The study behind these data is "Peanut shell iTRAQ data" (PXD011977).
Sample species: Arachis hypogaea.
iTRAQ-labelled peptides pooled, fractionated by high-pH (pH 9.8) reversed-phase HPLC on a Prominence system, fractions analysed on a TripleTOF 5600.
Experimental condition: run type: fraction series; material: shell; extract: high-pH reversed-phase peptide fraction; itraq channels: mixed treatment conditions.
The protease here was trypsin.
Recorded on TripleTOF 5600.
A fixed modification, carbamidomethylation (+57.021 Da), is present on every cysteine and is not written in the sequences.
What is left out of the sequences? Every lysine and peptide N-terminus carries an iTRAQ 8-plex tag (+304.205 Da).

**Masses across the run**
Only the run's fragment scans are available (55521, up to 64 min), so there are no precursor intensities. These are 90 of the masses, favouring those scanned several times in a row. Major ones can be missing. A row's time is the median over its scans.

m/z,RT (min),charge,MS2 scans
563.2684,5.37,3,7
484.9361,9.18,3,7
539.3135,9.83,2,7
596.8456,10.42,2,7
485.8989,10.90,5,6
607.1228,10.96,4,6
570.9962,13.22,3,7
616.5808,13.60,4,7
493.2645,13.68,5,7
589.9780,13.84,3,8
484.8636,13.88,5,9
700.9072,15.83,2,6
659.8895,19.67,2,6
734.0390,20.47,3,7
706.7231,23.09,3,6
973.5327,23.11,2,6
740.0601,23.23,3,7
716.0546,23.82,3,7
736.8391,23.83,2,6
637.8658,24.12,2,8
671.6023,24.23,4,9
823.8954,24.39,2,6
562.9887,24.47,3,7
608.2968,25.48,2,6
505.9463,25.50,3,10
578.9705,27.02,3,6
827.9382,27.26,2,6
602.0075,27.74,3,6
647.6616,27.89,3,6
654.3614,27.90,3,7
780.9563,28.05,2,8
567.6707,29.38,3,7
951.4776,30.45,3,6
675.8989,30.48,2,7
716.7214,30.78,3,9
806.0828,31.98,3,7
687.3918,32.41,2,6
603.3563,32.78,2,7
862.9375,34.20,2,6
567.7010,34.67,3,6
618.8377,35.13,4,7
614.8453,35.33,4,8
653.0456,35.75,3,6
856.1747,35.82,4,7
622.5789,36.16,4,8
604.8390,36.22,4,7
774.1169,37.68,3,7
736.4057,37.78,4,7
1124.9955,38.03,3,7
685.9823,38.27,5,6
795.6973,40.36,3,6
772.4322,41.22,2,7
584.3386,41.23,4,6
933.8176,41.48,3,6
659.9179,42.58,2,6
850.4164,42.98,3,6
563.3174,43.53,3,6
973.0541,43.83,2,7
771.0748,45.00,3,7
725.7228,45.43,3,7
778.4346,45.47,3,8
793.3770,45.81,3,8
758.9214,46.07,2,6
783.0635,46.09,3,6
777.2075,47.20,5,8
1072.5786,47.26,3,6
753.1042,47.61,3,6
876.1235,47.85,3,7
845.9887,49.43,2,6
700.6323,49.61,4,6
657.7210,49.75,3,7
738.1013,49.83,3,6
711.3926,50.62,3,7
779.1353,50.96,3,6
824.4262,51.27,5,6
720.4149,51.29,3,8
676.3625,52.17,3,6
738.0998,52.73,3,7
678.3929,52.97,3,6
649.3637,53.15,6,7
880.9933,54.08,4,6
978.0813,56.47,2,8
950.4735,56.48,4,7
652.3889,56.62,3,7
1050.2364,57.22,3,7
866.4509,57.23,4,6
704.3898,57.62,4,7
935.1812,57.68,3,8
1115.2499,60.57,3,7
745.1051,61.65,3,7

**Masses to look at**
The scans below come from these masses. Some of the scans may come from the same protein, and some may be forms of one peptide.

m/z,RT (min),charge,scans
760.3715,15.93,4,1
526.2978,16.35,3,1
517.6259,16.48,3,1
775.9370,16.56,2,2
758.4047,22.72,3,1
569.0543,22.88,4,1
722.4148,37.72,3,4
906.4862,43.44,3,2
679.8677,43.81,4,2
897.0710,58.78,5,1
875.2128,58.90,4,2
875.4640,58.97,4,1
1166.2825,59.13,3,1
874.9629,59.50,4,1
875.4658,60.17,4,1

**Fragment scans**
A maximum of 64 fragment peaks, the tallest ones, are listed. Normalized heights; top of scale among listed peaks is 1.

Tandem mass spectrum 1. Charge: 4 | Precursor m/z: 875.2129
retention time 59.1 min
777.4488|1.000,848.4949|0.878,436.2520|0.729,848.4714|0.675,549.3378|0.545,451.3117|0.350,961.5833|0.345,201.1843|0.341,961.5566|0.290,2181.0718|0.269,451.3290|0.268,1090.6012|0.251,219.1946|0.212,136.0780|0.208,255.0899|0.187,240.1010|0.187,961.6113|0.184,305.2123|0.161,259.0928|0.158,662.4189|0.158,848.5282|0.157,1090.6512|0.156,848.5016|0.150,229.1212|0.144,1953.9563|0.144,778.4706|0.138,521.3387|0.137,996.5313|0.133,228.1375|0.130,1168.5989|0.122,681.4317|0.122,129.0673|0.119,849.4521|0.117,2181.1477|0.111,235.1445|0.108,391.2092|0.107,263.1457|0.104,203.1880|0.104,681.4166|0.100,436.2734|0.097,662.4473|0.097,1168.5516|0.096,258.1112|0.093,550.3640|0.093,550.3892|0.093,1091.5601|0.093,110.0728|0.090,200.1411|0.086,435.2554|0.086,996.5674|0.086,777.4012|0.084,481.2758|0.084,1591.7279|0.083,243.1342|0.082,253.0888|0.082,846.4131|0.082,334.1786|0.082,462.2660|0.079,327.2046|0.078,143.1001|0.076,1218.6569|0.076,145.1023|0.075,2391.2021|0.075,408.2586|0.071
Assigned peaks: Imm-H 110.0728, Imm-Y 136.0780, internal IE 243.1342, intact tag 305.2123, internal VGGI 327.2046, a1+ 408.2586, b1+ 436.2520, y1+ 451.3117, a2+ 521.3387, b2+ 549.3378, y2+ 550.3892, b3+ 662.4189, y3+ 681.4317, b4+ 777.4488, y13++ 846.4131, b5+ 848.4949, b6+ 961.5566, y6+ 996.5313, b7+ 1090.6012, y8+ 1168.5989, b8+ 1218.6569, y15+ 1953.9563, y18+ 2181.0718, y20-NH3+ 2391.2021
Peptide matches:
#1 MILDAIEQVGGIYVVTADHGN(deam)AEDMVK	95%
From: 2,3-bisphosphoglycerate-independent phosphoglycerate mutase (Ahy_A04g018609, A0A445DE35)

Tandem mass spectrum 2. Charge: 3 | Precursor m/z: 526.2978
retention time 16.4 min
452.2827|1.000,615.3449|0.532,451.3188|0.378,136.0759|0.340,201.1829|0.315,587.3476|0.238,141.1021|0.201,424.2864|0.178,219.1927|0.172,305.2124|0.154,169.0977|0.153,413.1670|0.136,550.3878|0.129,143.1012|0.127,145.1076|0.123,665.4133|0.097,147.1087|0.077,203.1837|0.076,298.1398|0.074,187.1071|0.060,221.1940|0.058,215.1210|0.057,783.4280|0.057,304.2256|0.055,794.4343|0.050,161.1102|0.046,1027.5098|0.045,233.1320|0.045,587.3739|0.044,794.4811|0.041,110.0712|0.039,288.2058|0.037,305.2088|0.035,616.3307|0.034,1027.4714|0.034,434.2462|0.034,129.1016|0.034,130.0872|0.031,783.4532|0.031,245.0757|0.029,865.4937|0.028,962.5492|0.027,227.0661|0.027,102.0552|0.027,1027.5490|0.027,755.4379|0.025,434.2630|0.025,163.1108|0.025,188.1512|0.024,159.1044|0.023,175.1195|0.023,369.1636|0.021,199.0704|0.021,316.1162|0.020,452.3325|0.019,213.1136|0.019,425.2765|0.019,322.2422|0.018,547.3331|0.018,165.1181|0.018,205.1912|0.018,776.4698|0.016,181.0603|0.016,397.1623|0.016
Assigned peaks: Imm-E 102.0552, Imm-Y 136.0759, internal PA-CO 141.1021, internal PA 169.0977, internal ED-H2O 227.0661, internal ED 245.0757, internal PAE 298.1398, intact tag 305.2124, internal AED 316.1162, internal PAED 413.1670, a1+ 424.2864, y1+ 451.3188, b1+ 452.2827, y2+ 550.3878, a2+ 587.3476, b2+ 615.3449, y3+ 665.4133, a4+ 755.4379, b4+ 783.4280, y5+ 865.4937, y6+ 962.5492, b6+ 1027.5098
Peptide matches:
#1 FYPAEDVK	99%
From: 60S ribosomal protein L6 (Ahy_B06g084108, A0A444YQZ9)

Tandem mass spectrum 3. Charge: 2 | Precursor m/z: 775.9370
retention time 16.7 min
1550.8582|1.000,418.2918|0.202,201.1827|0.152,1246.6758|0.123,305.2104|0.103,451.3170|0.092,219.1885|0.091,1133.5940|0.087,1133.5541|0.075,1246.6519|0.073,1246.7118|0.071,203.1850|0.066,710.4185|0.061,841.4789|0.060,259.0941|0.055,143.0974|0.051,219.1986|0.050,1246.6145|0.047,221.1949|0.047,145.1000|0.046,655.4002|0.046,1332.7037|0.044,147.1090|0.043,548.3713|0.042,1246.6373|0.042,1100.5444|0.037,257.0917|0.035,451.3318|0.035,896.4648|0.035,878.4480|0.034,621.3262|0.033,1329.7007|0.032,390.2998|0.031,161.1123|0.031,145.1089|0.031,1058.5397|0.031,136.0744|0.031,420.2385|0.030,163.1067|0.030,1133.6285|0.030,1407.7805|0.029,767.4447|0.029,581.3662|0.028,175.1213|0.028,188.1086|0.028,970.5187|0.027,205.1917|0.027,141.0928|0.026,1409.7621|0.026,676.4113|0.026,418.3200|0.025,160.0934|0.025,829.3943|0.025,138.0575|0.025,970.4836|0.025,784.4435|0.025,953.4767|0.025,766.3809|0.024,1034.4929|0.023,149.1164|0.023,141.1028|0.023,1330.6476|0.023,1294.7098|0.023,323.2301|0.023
Assigned peaks: Imm-Y 136.0744, intact tag 305.2104, a1+ 390.2998, b1+ 418.2918, y1+ 451.3170, b2+ 581.3662, y3+ 655.4002, y4+ 784.4435, y5+ 841.4789, b5-H2O+ 878.4480, b5+ 896.4648, b6+ 953.4767, y6+ 970.5187, b7+ 1100.5444, y7+ 1133.5940, precursor+ 1550.8582
Peptide matches:
#1 IYEGEGFK	99%
From: 2,3-bisphosphoglycerate-independent phosphoglycerate mutase (Ahy_A04g018609, A0A445DE35)

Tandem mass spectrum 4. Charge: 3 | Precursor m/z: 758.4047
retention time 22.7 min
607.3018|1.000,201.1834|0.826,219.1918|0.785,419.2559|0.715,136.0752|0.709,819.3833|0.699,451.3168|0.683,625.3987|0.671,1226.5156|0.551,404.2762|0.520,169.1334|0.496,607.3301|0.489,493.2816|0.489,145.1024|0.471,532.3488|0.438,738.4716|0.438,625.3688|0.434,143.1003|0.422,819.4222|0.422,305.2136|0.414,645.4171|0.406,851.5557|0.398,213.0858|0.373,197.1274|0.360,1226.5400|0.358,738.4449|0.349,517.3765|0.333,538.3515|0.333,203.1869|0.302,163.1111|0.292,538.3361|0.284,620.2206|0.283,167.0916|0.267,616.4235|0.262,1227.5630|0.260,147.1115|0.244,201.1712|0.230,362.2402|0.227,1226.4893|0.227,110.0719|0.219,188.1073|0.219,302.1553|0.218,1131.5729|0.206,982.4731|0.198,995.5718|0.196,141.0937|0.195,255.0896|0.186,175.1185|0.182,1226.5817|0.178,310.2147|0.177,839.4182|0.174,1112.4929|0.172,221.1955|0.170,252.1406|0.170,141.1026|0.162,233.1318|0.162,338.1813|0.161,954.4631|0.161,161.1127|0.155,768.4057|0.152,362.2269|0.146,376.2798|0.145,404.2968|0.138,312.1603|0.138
Assigned peaks: Imm-Y 136.0752, intact tag 305.2136, internal PVI 310.2147, internal DPV 312.1603, b1+ 362.2402, y1+ 451.3168, b2+ 493.2816, y2+ 538.3515, b3+ 607.3301, internal PDYED 620.2206, y3+ 625.3987, y4+ 738.4716, b5+ 819.3833, y5+ 851.5557, b6+ 982.4731, b8+ 1226.5400
Peptide matches:
#1 GMNPDYEDPVILSSK	99%
From: 60S ribosomal protein L6 (Ahy_B06g084108, A0A444YQZ9)

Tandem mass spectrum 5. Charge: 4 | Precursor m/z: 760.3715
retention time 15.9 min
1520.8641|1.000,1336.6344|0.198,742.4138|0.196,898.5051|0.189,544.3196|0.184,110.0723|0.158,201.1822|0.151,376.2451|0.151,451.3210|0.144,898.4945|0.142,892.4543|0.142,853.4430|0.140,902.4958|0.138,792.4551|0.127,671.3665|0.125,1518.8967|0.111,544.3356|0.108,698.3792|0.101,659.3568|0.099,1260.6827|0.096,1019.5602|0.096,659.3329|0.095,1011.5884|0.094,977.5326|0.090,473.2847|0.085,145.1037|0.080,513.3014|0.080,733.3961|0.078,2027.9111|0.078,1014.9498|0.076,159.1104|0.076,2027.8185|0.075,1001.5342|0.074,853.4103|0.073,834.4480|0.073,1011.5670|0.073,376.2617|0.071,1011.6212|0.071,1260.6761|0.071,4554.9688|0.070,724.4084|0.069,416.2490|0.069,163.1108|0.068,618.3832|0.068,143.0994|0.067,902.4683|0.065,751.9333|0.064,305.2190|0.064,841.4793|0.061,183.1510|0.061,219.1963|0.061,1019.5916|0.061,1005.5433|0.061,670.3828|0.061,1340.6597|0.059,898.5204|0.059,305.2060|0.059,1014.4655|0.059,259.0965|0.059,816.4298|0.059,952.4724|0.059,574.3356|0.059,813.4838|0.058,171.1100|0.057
Assigned peaks: Imm-H 110.0723, b1+ 376.2451, y5+ 473.2847, b2+ 513.3014, y6+ 544.3196, y7+ 659.3568, b4+ 671.3665, b5-H2O+ 724.4084, b5+ 742.4138, a6+ 813.4838, b6+ 841.4793, y9+ 853.4430, b7+ 898.5051, b8+ 1011.5884, y20+ 2027.9111
Peptide matches:
#1 AHGTAVGLPTEDDMGNSEVGHN(deam)ALGAGR	80%
From: 2,3-bisphosphoglycerate-independent phosphoglycerate mutase (Ahy_A04g018609, A0A445DE35), if the peptide is right

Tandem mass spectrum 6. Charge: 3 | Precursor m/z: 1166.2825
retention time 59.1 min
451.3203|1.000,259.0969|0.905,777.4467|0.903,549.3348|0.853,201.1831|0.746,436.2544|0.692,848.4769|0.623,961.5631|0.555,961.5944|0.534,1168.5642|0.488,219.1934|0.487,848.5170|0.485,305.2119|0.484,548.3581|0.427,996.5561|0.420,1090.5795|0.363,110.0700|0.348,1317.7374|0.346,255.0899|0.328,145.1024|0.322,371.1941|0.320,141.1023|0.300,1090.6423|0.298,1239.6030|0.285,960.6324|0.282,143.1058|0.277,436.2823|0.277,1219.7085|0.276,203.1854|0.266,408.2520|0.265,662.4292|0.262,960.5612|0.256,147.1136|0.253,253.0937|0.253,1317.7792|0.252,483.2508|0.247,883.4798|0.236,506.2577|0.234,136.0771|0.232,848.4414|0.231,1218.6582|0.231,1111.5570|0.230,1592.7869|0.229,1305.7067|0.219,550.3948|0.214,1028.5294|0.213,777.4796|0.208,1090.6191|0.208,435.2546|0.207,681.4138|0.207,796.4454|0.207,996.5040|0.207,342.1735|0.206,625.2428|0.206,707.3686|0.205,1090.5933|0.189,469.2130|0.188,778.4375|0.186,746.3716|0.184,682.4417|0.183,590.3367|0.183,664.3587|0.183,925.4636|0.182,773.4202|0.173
Against scan 1, this peptide measures about 1.00 Da lighter. The peaks in common include that scan's b3+, b4+, b5+, b6+, b7+, b8+, y1+ and y2+.
Assigned peaks: Imm-H 110.0700, Imm-Y 136.0771, intact tag 305.2119, internal IEQ 371.1941, a1+ 408.2520, b1+ 436.2544, y1+ 451.3203, b2+ 549.3348, y2+ 550.3948, b3+ 662.4292, y3+ 681.4138, b4+ 777.4467, y4-H2O+ 778.4375, y4+ 796.4454, b5+ 848.4769, b6+ 961.5631, b7+ 1090.6191, b8+ 1218.6582, b9+ 1317.7374
Peptide matches:
#1 MILDAIEQVGGIYVVTADHGNAEDMVK	99%
From: 2,3-bisphosphoglycerate-independent phosphoglycerate mutase (Ahy_A04g018609, A0A445DE35)

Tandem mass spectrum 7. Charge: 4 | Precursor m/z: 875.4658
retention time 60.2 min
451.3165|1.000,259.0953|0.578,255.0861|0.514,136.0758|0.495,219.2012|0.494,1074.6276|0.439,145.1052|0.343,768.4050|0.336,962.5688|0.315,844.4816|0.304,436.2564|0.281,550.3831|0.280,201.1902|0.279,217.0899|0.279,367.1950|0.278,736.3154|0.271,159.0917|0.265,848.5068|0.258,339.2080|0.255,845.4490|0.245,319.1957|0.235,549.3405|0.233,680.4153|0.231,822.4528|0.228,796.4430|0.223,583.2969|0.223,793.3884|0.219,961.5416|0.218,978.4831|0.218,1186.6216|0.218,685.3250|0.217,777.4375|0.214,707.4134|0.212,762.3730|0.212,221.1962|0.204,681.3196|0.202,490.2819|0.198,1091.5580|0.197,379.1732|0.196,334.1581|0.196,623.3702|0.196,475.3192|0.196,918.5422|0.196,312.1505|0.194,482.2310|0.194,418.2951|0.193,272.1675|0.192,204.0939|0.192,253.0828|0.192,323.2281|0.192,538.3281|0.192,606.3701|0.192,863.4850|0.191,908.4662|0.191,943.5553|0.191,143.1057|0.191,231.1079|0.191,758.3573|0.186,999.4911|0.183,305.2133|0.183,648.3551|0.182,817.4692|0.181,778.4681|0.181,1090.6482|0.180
Assigned peaks: Imm-Y 136.0758, intact tag 305.2133, b1+ 436.2564, y1+ 451.3165, b2+ 549.3405, y2+ 550.3831, b4+ 777.4375, y4+ 796.4430, y5-NH3+ 908.4662, b6-H2O+ 943.5553
Peptide matches:
#1 MILDAIEQVGGIYVVTADHGN(deam)AEDMVK with an M+1 precursor	20%
#2 MILDAIEQ(deam)VGGIYVVTADHGNAEDMVK with an M+1 precursor	5%
From: 2,3-bisphosphoglycerate-independent phosphoglycerate mutase (Ahy_A04g018609, A0A445DE35), if the peptide is right

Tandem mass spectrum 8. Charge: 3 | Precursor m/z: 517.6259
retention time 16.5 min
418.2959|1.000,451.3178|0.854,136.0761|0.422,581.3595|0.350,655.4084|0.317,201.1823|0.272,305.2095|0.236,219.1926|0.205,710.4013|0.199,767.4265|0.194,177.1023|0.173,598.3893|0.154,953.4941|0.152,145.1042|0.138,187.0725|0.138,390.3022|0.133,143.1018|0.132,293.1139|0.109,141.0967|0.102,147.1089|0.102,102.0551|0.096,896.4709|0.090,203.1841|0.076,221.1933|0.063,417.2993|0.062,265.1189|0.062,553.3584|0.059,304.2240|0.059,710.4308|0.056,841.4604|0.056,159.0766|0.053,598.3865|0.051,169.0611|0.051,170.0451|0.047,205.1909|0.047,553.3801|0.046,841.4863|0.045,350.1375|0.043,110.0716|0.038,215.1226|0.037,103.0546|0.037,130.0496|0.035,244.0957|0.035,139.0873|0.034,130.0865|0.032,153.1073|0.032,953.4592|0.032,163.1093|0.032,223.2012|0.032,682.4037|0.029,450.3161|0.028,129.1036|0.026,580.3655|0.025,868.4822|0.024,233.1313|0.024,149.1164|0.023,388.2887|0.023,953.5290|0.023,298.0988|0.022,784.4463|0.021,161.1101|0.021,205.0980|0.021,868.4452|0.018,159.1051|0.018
The same neutral mass as scan 3, at another charge and at about the same time. The peaks in common include scan 3's b1+, b2+, b5+, b6+, y1+, y3+ and y4+.
Assigned peaks: Imm-E 102.0551, Imm-Y 136.0761, internal EG-CO 159.0766, internal EG-H2O 169.0611, internal GF-CO 177.1023, internal EG 187.0725, internal GF 205.0980, internal YE-CO 265.1189, internal YE 293.1139, a1+ 390.3022, b1+ 418.2959, y1+ 451.3178, b2+ 581.3595, y2+ 598.3865, y3+ 655.4084, a3+ 682.4037, b3+ 710.4013, b4+ 767.4265, y4+ 784.4463, b5+ 896.4709, b6+ 953.4941
Peptide matches:
#1 IYEGEGFK	99%
From: 2,3-bisphosphoglycerate-independent phosphoglycerate mutase (Ahy_A04g018609, A0A445DE35)

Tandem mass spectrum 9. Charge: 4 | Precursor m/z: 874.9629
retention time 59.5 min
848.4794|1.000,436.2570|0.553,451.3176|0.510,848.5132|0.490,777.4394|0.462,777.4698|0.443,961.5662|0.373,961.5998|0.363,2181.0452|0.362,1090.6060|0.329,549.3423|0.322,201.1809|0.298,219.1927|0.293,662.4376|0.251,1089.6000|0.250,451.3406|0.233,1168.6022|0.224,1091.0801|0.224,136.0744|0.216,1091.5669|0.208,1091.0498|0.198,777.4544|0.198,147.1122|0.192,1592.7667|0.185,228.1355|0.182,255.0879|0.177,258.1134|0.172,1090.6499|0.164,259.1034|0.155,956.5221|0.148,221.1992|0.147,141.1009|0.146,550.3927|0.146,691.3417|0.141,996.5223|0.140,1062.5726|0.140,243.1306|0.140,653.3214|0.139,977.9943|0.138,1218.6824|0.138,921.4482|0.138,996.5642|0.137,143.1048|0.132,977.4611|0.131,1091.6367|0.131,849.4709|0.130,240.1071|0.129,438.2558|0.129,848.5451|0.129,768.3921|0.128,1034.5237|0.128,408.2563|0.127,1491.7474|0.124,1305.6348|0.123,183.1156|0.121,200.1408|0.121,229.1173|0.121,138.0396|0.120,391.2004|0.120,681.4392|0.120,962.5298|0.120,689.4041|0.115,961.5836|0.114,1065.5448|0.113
The same neutral mass as scan 6, at another charge and at about the same time. Recurring here: scan 6's b3+, b4+, b5+, b6+, b7+, b8+, y1+ and y2+.
Assigned peaks: Imm-Y 136.0744, internal GGI 228.1355, internal GGIY 391.2004, a1+ 408.2563, b1+ 436.2570, y1+ 451.3176, b2+ 549.3423, y2+ 550.3927, b3+ 662.4376, y3+ 681.4392, b4+ 777.4544, b5+ 848.4794, b6+ 961.5662, y6+ 996.5223, b7+ 1090.6060, b8+ 1218.6824
Peptide matches:
#1 MILDAIEQVGGIYVVTADHGNAEDMVK	90%
From: 2,3-bisphosphoglycerate-independent phosphoglycerate mutase (Ahy_A04g018609, A0A445DE35)

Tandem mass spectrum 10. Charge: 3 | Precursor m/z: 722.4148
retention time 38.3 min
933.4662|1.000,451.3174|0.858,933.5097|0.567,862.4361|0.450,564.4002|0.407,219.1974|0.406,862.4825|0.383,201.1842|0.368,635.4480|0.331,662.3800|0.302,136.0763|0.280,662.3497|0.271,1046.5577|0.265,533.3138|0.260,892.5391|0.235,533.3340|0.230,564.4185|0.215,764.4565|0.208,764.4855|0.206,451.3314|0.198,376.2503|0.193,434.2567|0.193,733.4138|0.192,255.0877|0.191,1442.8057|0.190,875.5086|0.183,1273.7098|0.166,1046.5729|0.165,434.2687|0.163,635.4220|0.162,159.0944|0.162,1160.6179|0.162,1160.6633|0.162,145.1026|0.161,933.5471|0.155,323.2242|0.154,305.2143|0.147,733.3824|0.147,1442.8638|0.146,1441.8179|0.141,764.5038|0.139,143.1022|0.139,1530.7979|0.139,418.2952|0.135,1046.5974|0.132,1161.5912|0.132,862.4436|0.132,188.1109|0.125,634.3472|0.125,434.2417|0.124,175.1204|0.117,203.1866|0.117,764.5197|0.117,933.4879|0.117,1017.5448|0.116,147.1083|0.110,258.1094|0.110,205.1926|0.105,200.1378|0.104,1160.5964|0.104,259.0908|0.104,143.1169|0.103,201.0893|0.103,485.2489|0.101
Assigned peaks: intact tag 305.2143, b1+ 434.2567, y1+ 451.3174, b2+ 533.3138, y2+ 564.4002, y3+ 635.4480, b4+ 733.4138, y4+ 764.4855, b5+ 862.4436, y5-NH3+ 875.5086, y5+ 892.5391, b6+ 933.4879, b7+ 1046.5729, b8+ 1160.6179, b9+ 1273.7098, b11+ 1530.7979
Peptide matches:
#1 EVEAEAINLQEALK	99%
From: WEB family protein (Ahy_B03g067580, A0A445A763)

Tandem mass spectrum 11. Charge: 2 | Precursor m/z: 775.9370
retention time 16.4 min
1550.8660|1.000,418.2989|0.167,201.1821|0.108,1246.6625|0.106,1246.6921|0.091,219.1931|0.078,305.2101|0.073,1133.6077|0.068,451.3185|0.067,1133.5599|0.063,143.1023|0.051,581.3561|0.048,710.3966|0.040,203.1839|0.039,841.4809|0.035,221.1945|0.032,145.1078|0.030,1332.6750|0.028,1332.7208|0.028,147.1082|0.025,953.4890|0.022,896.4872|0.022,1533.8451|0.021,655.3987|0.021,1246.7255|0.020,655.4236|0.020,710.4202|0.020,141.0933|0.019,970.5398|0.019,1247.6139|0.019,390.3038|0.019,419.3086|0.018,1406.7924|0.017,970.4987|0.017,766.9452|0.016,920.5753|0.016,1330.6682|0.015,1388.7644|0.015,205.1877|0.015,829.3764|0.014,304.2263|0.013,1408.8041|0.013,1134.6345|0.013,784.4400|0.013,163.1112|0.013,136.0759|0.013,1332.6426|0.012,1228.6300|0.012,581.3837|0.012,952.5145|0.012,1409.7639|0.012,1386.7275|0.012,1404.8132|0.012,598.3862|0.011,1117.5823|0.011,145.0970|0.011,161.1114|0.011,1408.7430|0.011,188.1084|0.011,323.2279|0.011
Same precursor as scan 3 and at about the same time. The peaks in common include scan 3's b1+, b2+, b6+, y1+, y3+, y4+, y5+ and y6+.
Assigned peaks: Imm-Y 136.0759, intact tag 305.2101, a1+ 390.3038, b1+ 418.2989, y1+ 451.3185, b2+ 581.3561, y2+ 598.3862, y3+ 655.3987, b3+ 710.3966, precursor-H2O++ 766.9452, y4+ 784.4400, y5+ 841.4809, y6-H2O+ 952.5145, b6+ 953.4890, y6+ 970.4987, y7+ 1133.5599, precursor+ 1550.8660
Peptide matches:
#1 IYEGEGFK	99%
From: 2,3-bisphosphoglycerate-independent phosphoglycerate mutase (Ahy_A04g018609, A0A445DE35)

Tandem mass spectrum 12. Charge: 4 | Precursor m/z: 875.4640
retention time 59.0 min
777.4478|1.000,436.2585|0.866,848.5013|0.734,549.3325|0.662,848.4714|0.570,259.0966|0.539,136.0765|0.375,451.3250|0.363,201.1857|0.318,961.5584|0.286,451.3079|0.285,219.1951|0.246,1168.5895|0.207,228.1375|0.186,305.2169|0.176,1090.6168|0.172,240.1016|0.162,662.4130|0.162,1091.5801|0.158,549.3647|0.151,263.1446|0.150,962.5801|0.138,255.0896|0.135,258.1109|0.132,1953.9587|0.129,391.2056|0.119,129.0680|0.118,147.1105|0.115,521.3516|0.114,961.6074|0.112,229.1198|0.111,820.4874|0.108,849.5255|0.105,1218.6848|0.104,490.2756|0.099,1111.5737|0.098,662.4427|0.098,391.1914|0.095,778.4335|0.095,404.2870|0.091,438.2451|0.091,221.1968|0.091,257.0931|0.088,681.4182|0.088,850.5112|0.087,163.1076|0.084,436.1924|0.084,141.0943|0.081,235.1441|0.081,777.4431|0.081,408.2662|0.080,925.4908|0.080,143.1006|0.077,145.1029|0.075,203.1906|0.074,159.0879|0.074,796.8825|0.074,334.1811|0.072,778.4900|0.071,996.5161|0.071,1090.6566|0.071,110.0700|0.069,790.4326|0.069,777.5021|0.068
Assigned peaks: Imm-H 110.0700, Imm-Y 136.0765, internal LD 229.1198, internal EQ 258.1109, a1+ 408.2662, b1+ 436.2585, y1+ 451.3250, a2+ 521.3516, b2+ 549.3325, b3+ 662.4130, y3+ 681.4182, b4+ 777.4478, y4-H2O+ 778.4335, y12++ 796.8825, a5+ 820.4874, b5+ 848.4714, y5+ 925.4908, b6+ 961.5584, y6+ 996.5161, b7+ 1090.6168, y7+ 1111.5737, y8+ 1168.5895, b8+ 1218.6848, y15+ 1953.9587
Peptide matches:
#1 MILDAIEQVGGIYVVTADHGN(deam)AEDMVK with an M+1 precursor	90%
From: 2,3-bisphosphoglycerate-independent phosphoglycerate mutase (Ahy_A04g018609, A0A445DE35)

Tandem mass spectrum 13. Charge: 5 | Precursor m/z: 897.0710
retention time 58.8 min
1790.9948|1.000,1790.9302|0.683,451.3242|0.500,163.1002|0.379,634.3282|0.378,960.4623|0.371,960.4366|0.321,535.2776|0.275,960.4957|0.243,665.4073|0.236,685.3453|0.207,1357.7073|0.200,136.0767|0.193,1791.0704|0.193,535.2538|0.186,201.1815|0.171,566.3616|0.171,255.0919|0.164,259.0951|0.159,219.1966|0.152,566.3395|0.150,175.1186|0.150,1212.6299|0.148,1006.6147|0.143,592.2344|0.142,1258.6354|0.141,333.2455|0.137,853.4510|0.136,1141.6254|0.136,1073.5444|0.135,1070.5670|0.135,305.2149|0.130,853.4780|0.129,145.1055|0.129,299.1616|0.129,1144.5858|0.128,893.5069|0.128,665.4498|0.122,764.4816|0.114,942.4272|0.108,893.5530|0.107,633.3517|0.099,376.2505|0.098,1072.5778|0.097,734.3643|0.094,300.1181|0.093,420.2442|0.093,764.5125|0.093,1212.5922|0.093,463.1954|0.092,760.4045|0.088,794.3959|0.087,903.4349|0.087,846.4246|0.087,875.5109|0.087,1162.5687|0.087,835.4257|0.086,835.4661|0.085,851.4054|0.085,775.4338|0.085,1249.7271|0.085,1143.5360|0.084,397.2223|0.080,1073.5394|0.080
Assigned peaks: Imm-Y 136.0767, internal PSD 300.1181, intact tag 305.2149, b1+ 420.2442, y1+ 451.3242, y2+ 566.3395, b3+ 634.3282, y3+ 665.4073, y4+ 764.4816, b5+ 846.4246, y5-H2O+ 875.5109, y5+ 893.5069, b6+ 903.4349, b7+ 960.4623, y6+ 1006.6147, b8+ 1073.5394, b9+ 1144.5858, y19++ 1212.6299, b10+ 1258.6354, b11+ 1357.7073
Peptide matches:
#1 N(deam)DVPDGGLANVAATVMNLHGFVAPSDYETTLIEVVDK	90%
From: 2,3-bisphosphoglycerate-independent phosphoglycerate mutase (Ahy_A04g018609, A0A445DE35)

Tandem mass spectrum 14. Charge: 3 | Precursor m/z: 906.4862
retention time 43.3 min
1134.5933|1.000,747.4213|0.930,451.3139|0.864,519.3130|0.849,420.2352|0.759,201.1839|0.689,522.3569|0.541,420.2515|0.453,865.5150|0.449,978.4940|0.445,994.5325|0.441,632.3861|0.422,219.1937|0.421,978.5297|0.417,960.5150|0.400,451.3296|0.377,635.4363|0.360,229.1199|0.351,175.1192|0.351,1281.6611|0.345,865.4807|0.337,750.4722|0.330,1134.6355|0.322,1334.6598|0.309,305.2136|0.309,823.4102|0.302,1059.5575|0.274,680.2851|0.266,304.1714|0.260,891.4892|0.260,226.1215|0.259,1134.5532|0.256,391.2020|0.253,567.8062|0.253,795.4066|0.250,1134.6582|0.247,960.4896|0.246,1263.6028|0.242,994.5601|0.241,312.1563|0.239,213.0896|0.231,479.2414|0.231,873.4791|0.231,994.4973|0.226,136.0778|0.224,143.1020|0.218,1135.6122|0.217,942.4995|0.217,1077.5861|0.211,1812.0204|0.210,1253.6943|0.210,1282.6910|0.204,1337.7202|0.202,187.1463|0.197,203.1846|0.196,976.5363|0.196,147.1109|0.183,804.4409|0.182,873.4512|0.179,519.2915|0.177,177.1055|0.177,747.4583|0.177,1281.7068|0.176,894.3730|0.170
Assigned peaks: internal LD 229.1199, intact tag 305.2136, b1+ 420.2352, y1+ 451.3139, b2+ 519.3130, y2+ 522.3569, b3+ 632.3861, y3+ 635.4363, b4+ 747.4213, y4+ 750.4722, b5+ 804.4409, y5+ 865.4807, b6-H2O+ 873.4512, b6+ 891.4892, b7-H2O+ 960.4896, y6-H2O+ 976.5363, b7+ 978.4940, y6+ 994.5325, b8-H2O+ 1059.5575, b8+ 1077.5861, b9+ 1134.5933, b10+ 1281.6611, y9+ 1337.7202
Peptide matches:
#1 DVLDGSSVGFVETLEN(deam)DLAK	99%
From: 2,3-bisphosphoglycerate-independent phosphoglycerate mutase (Ahy_A04g018609, A0A445DE35)

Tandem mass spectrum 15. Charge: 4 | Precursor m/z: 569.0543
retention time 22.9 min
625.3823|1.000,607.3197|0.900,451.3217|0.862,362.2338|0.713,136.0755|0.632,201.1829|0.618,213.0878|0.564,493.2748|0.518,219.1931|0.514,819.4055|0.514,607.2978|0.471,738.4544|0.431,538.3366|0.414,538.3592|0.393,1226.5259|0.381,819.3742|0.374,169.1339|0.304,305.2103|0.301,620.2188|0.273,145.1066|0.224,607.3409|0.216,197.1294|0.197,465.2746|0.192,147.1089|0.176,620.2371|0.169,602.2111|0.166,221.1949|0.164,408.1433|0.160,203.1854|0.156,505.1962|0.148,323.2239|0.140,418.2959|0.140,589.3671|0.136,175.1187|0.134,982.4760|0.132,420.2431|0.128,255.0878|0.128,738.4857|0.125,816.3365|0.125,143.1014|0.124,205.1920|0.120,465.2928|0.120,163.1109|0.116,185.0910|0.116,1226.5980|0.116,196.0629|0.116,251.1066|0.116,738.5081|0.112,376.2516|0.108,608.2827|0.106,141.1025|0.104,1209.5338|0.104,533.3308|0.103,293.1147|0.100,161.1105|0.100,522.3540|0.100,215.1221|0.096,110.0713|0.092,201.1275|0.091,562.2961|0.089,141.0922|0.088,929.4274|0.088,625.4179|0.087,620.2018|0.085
Same neutral mass as scan 4, in a different charge state and at about the same time. Recurring here: that scan's b1+, b2+, b3+, b6+, b8+, y1+, y2+ and y4+.
Assigned peaks: Imm-Y 136.0755, internal PV-CO 169.1339, internal PD-CO 185.0910, internal PV 197.1294, internal PD 213.0878, internal YE 293.1147, b1+ 362.2338, internal DYE 408.1433, y1+ 451.3217, a2+ 465.2746, b2+ 493.2748, internal PDYE 505.1962, y2+ 538.3592, b3+ 607.3197, internal PDYED 620.2188, y3+ 625.3823, y4+ 738.4544, b5+ 819.4055, b6+ 982.4760, b8+ 1226.5259
Peptide matches:
#1 GMNPDYEDPVILSSK	99%
From: 60S ribosomal protein L6 (Ahy_B06g084108, A0A444YQZ9)

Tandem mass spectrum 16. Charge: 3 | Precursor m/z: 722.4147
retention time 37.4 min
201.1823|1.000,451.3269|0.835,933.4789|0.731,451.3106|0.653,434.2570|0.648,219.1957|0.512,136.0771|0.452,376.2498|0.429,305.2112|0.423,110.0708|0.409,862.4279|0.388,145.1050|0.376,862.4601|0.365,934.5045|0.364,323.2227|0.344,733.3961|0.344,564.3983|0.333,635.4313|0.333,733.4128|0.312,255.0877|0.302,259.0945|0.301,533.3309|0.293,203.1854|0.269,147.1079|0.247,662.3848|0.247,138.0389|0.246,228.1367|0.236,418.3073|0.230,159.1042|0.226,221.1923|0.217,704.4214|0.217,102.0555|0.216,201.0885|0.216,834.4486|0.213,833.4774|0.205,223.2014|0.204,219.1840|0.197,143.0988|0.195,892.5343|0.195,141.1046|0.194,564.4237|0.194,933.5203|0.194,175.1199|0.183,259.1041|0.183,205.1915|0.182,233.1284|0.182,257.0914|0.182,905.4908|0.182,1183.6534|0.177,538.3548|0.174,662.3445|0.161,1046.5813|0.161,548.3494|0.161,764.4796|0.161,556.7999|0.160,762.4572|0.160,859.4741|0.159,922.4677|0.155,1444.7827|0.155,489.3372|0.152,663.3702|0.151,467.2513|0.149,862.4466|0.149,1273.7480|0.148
Same precursor as scan 10. The peaks in common include scan 10's b1+, b5+, b6+, b7+, y1+, y2+, y4+ and y5+.
Assigned peaks: Imm-E 102.0555, intact tag 305.2112, b1+ 434.2570, y1+ 451.3106, b2+ 533.3309, y2+ 564.3983, y3+ 635.4313, b4+ 733.3961, y4+ 764.4796, a5+ 834.4486, b5+ 862.4466, y5+ 892.5343, b6+ 933.4789, b7+ 1046.5813
Peptide matches:
#1 EVEAEAINLQEALK	99%
From: WEB family protein (Ahy_B03g067580, A0A445A763)

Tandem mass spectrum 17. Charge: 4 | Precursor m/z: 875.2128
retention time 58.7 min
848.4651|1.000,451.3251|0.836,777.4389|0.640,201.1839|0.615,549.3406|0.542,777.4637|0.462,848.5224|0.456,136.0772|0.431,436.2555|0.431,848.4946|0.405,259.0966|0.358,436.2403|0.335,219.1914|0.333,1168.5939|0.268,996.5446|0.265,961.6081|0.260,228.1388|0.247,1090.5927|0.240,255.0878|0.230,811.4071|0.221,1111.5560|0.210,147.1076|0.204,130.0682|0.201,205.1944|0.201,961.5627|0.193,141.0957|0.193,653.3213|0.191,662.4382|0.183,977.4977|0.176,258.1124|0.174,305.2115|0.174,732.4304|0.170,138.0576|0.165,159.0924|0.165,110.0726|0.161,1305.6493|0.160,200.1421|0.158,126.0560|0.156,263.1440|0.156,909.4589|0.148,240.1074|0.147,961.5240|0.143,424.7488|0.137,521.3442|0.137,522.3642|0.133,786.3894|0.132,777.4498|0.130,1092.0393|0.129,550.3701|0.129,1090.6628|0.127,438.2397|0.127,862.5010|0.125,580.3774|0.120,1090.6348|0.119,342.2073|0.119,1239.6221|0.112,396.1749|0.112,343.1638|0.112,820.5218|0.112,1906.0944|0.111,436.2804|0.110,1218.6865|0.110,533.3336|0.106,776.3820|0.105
Same precursor as scan 1 and at about the same time. Shared peaks include scan 1's b1+, b2+, b4+, b5+, b6+, b7+, y6+ and y8+.
Assigned peaks: Imm-H 110.0726, Imm-Y 136.0772, internal ILD 342.2073, b1+ 436.2555, y1+ 451.3251, a2+ 521.3442, b2+ 549.3406, y9++ 653.3213, b3+ 662.4382, b4+ 777.4498, b5+ 848.4946, b6+ 961.5627, y15++ 977.4977, y6+ 996.5446, b7+ 1090.5927, y7+ 1111.5560, y8+ 1168.5939, b8+ 1218.6865, y9+ 1305.6493, b15+ 1906.0944
Peptide matches:
#1 MILDAIEQVGGIYVVTADHGN(deam)AEDMVK	98%
From: 2,3-bisphosphoglycerate-independent phosphoglycerate mutase (Ahy_A04g018609, A0A445DE35)

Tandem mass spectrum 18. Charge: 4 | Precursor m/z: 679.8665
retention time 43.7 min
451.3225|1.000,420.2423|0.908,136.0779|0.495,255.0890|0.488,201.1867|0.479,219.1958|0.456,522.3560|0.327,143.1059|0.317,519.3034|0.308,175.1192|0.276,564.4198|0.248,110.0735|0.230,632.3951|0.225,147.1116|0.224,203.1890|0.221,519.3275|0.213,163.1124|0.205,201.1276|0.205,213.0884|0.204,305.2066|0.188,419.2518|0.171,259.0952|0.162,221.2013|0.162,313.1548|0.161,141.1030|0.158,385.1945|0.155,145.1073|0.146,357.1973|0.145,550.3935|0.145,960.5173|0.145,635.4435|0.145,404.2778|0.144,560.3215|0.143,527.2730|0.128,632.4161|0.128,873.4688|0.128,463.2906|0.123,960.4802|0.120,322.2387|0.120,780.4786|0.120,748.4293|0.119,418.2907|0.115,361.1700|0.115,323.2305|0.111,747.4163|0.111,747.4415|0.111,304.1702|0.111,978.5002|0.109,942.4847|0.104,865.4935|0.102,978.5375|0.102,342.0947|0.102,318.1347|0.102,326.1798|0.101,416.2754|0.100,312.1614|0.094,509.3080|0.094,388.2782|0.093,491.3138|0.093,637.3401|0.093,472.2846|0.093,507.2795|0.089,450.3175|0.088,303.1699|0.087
Relative to scan 14, the neutral mass is about 1.00 Da lighter. Recurring here: scan 14's b1+, b2+, b3+, b4+, b7+, y1+, y2+ and y3+.
Assigned peaks: b1+ 420.2423, y1+ 451.3225, a2+ 491.3138, b2+ 519.3034, y2+ 522.3560, b3+ 632.3951, y3+ 635.4435, b4+ 747.4163, b6-H2O+ 873.4688, b7-H2O+ 960.4802, b7+ 978.5002
Peptide matches:
#1 DVLDGSSVGFVETLENDLAK	90%
From: 2,3-bisphosphoglycerate-independent phosphoglycerate mutase (Ahy_A04g018609, A0A445DE35)

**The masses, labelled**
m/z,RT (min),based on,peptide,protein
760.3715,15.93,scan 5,AHGTAVGLPTEDDMGNSEVGHN(deam)ALGAGR (uncertain),"2,3-bisphosphoglycerate-independent phosphoglycerate mutase (A0A445DE35), if the peptide is right"
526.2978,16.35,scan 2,FYPAEDVK,60S ribosomal protein L6 (A0A444YQZ9)
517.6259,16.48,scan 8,IYEGEGFK,"2,3-bisphosphoglycerate-independent phosphoglycerate mutase (A0A445DE35)"
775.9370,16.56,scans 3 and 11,IYEGEGFK,"2,3-bisphosphoglycerate-independent phosphoglycerate mutase (A0A445DE35)"
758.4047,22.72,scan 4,GMNPDYEDPVILSSK,60S ribosomal protein L6 (A0A444YQZ9)
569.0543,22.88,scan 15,GMNPDYEDPVILSSK,60S ribosomal protein L6 (A0A444YQZ9)
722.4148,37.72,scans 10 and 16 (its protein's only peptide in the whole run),EVEAEAINLQEALK,WEB family protein (A0A445A763) (rests on one peptide)
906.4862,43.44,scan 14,DVLDGSSVGFVETLEN(deam)DLAK,"2,3-bisphosphoglycerate-independent phosphoglycerate mutase (A0A445DE35)"
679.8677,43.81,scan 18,DVLDGSSVGFVETLENDLAK,"2,3-bisphosphoglycerate-independent phosphoglycerate mutase (A0A445DE35)"
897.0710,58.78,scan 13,N(deam)DVPDGGLANVAATVMNLHGFVAPSDYETTLIEVVDK,"2,3-bisphosphoglycerate-independent phosphoglycerate mutase (A0A445DE35)"
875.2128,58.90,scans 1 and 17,MILDAIEQVGGIYVVTADHGN(deam)AEDMVK,"2,3-bisphosphoglycerate-independent phosphoglycerate mutase (A0A445DE35)"
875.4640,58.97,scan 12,MILDAIEQVGGIYVVTADHGN(deam)AEDMVK with an M+1 precursor,"2,3-bisphosphoglycerate-independent phosphoglycerate mutase (A0A445DE35)"
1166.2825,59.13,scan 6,MILDAIEQVGGIYVVTADHGNAEDMVK,"2,3-bisphosphoglycerate-independent phosphoglycerate mutase (A0A445DE35)"
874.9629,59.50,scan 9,MILDAIEQVGGIYVVTADHGNAEDMVK,"2,3-bisphosphoglycerate-independent phosphoglycerate mutase (A0A445DE35)"
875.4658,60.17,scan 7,MILDAIEQVGGIYVVTADHGN(deam)AEDMVK with an M+1 precursor (only a guess),"2,3-bisphosphoglycerate-independent phosphoglycerate mutase (A0A445DE35), if the peptide is right"

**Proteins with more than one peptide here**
- Scans 1, 3, 6, 8, 9, 11, 12, 13, 14, 17 and 18: 4 peptides of 2,3-bisphosphoglycerate-independent phosphoglycerate mutase (Ahy_A04g018609, A0A445DE35). These scans cover residues 111-118, 172-191, 455-481 and 524-560 of its 560 residues. Scans 5 and 7 may belong here too.
- Scans 2, 4 and 15: 2 peptides of 60S ribosomal protein L6 (Ahy_B06g084108, A0A444YQZ9). These scans cover residues 65-72 and 469-483 of its 534 residues.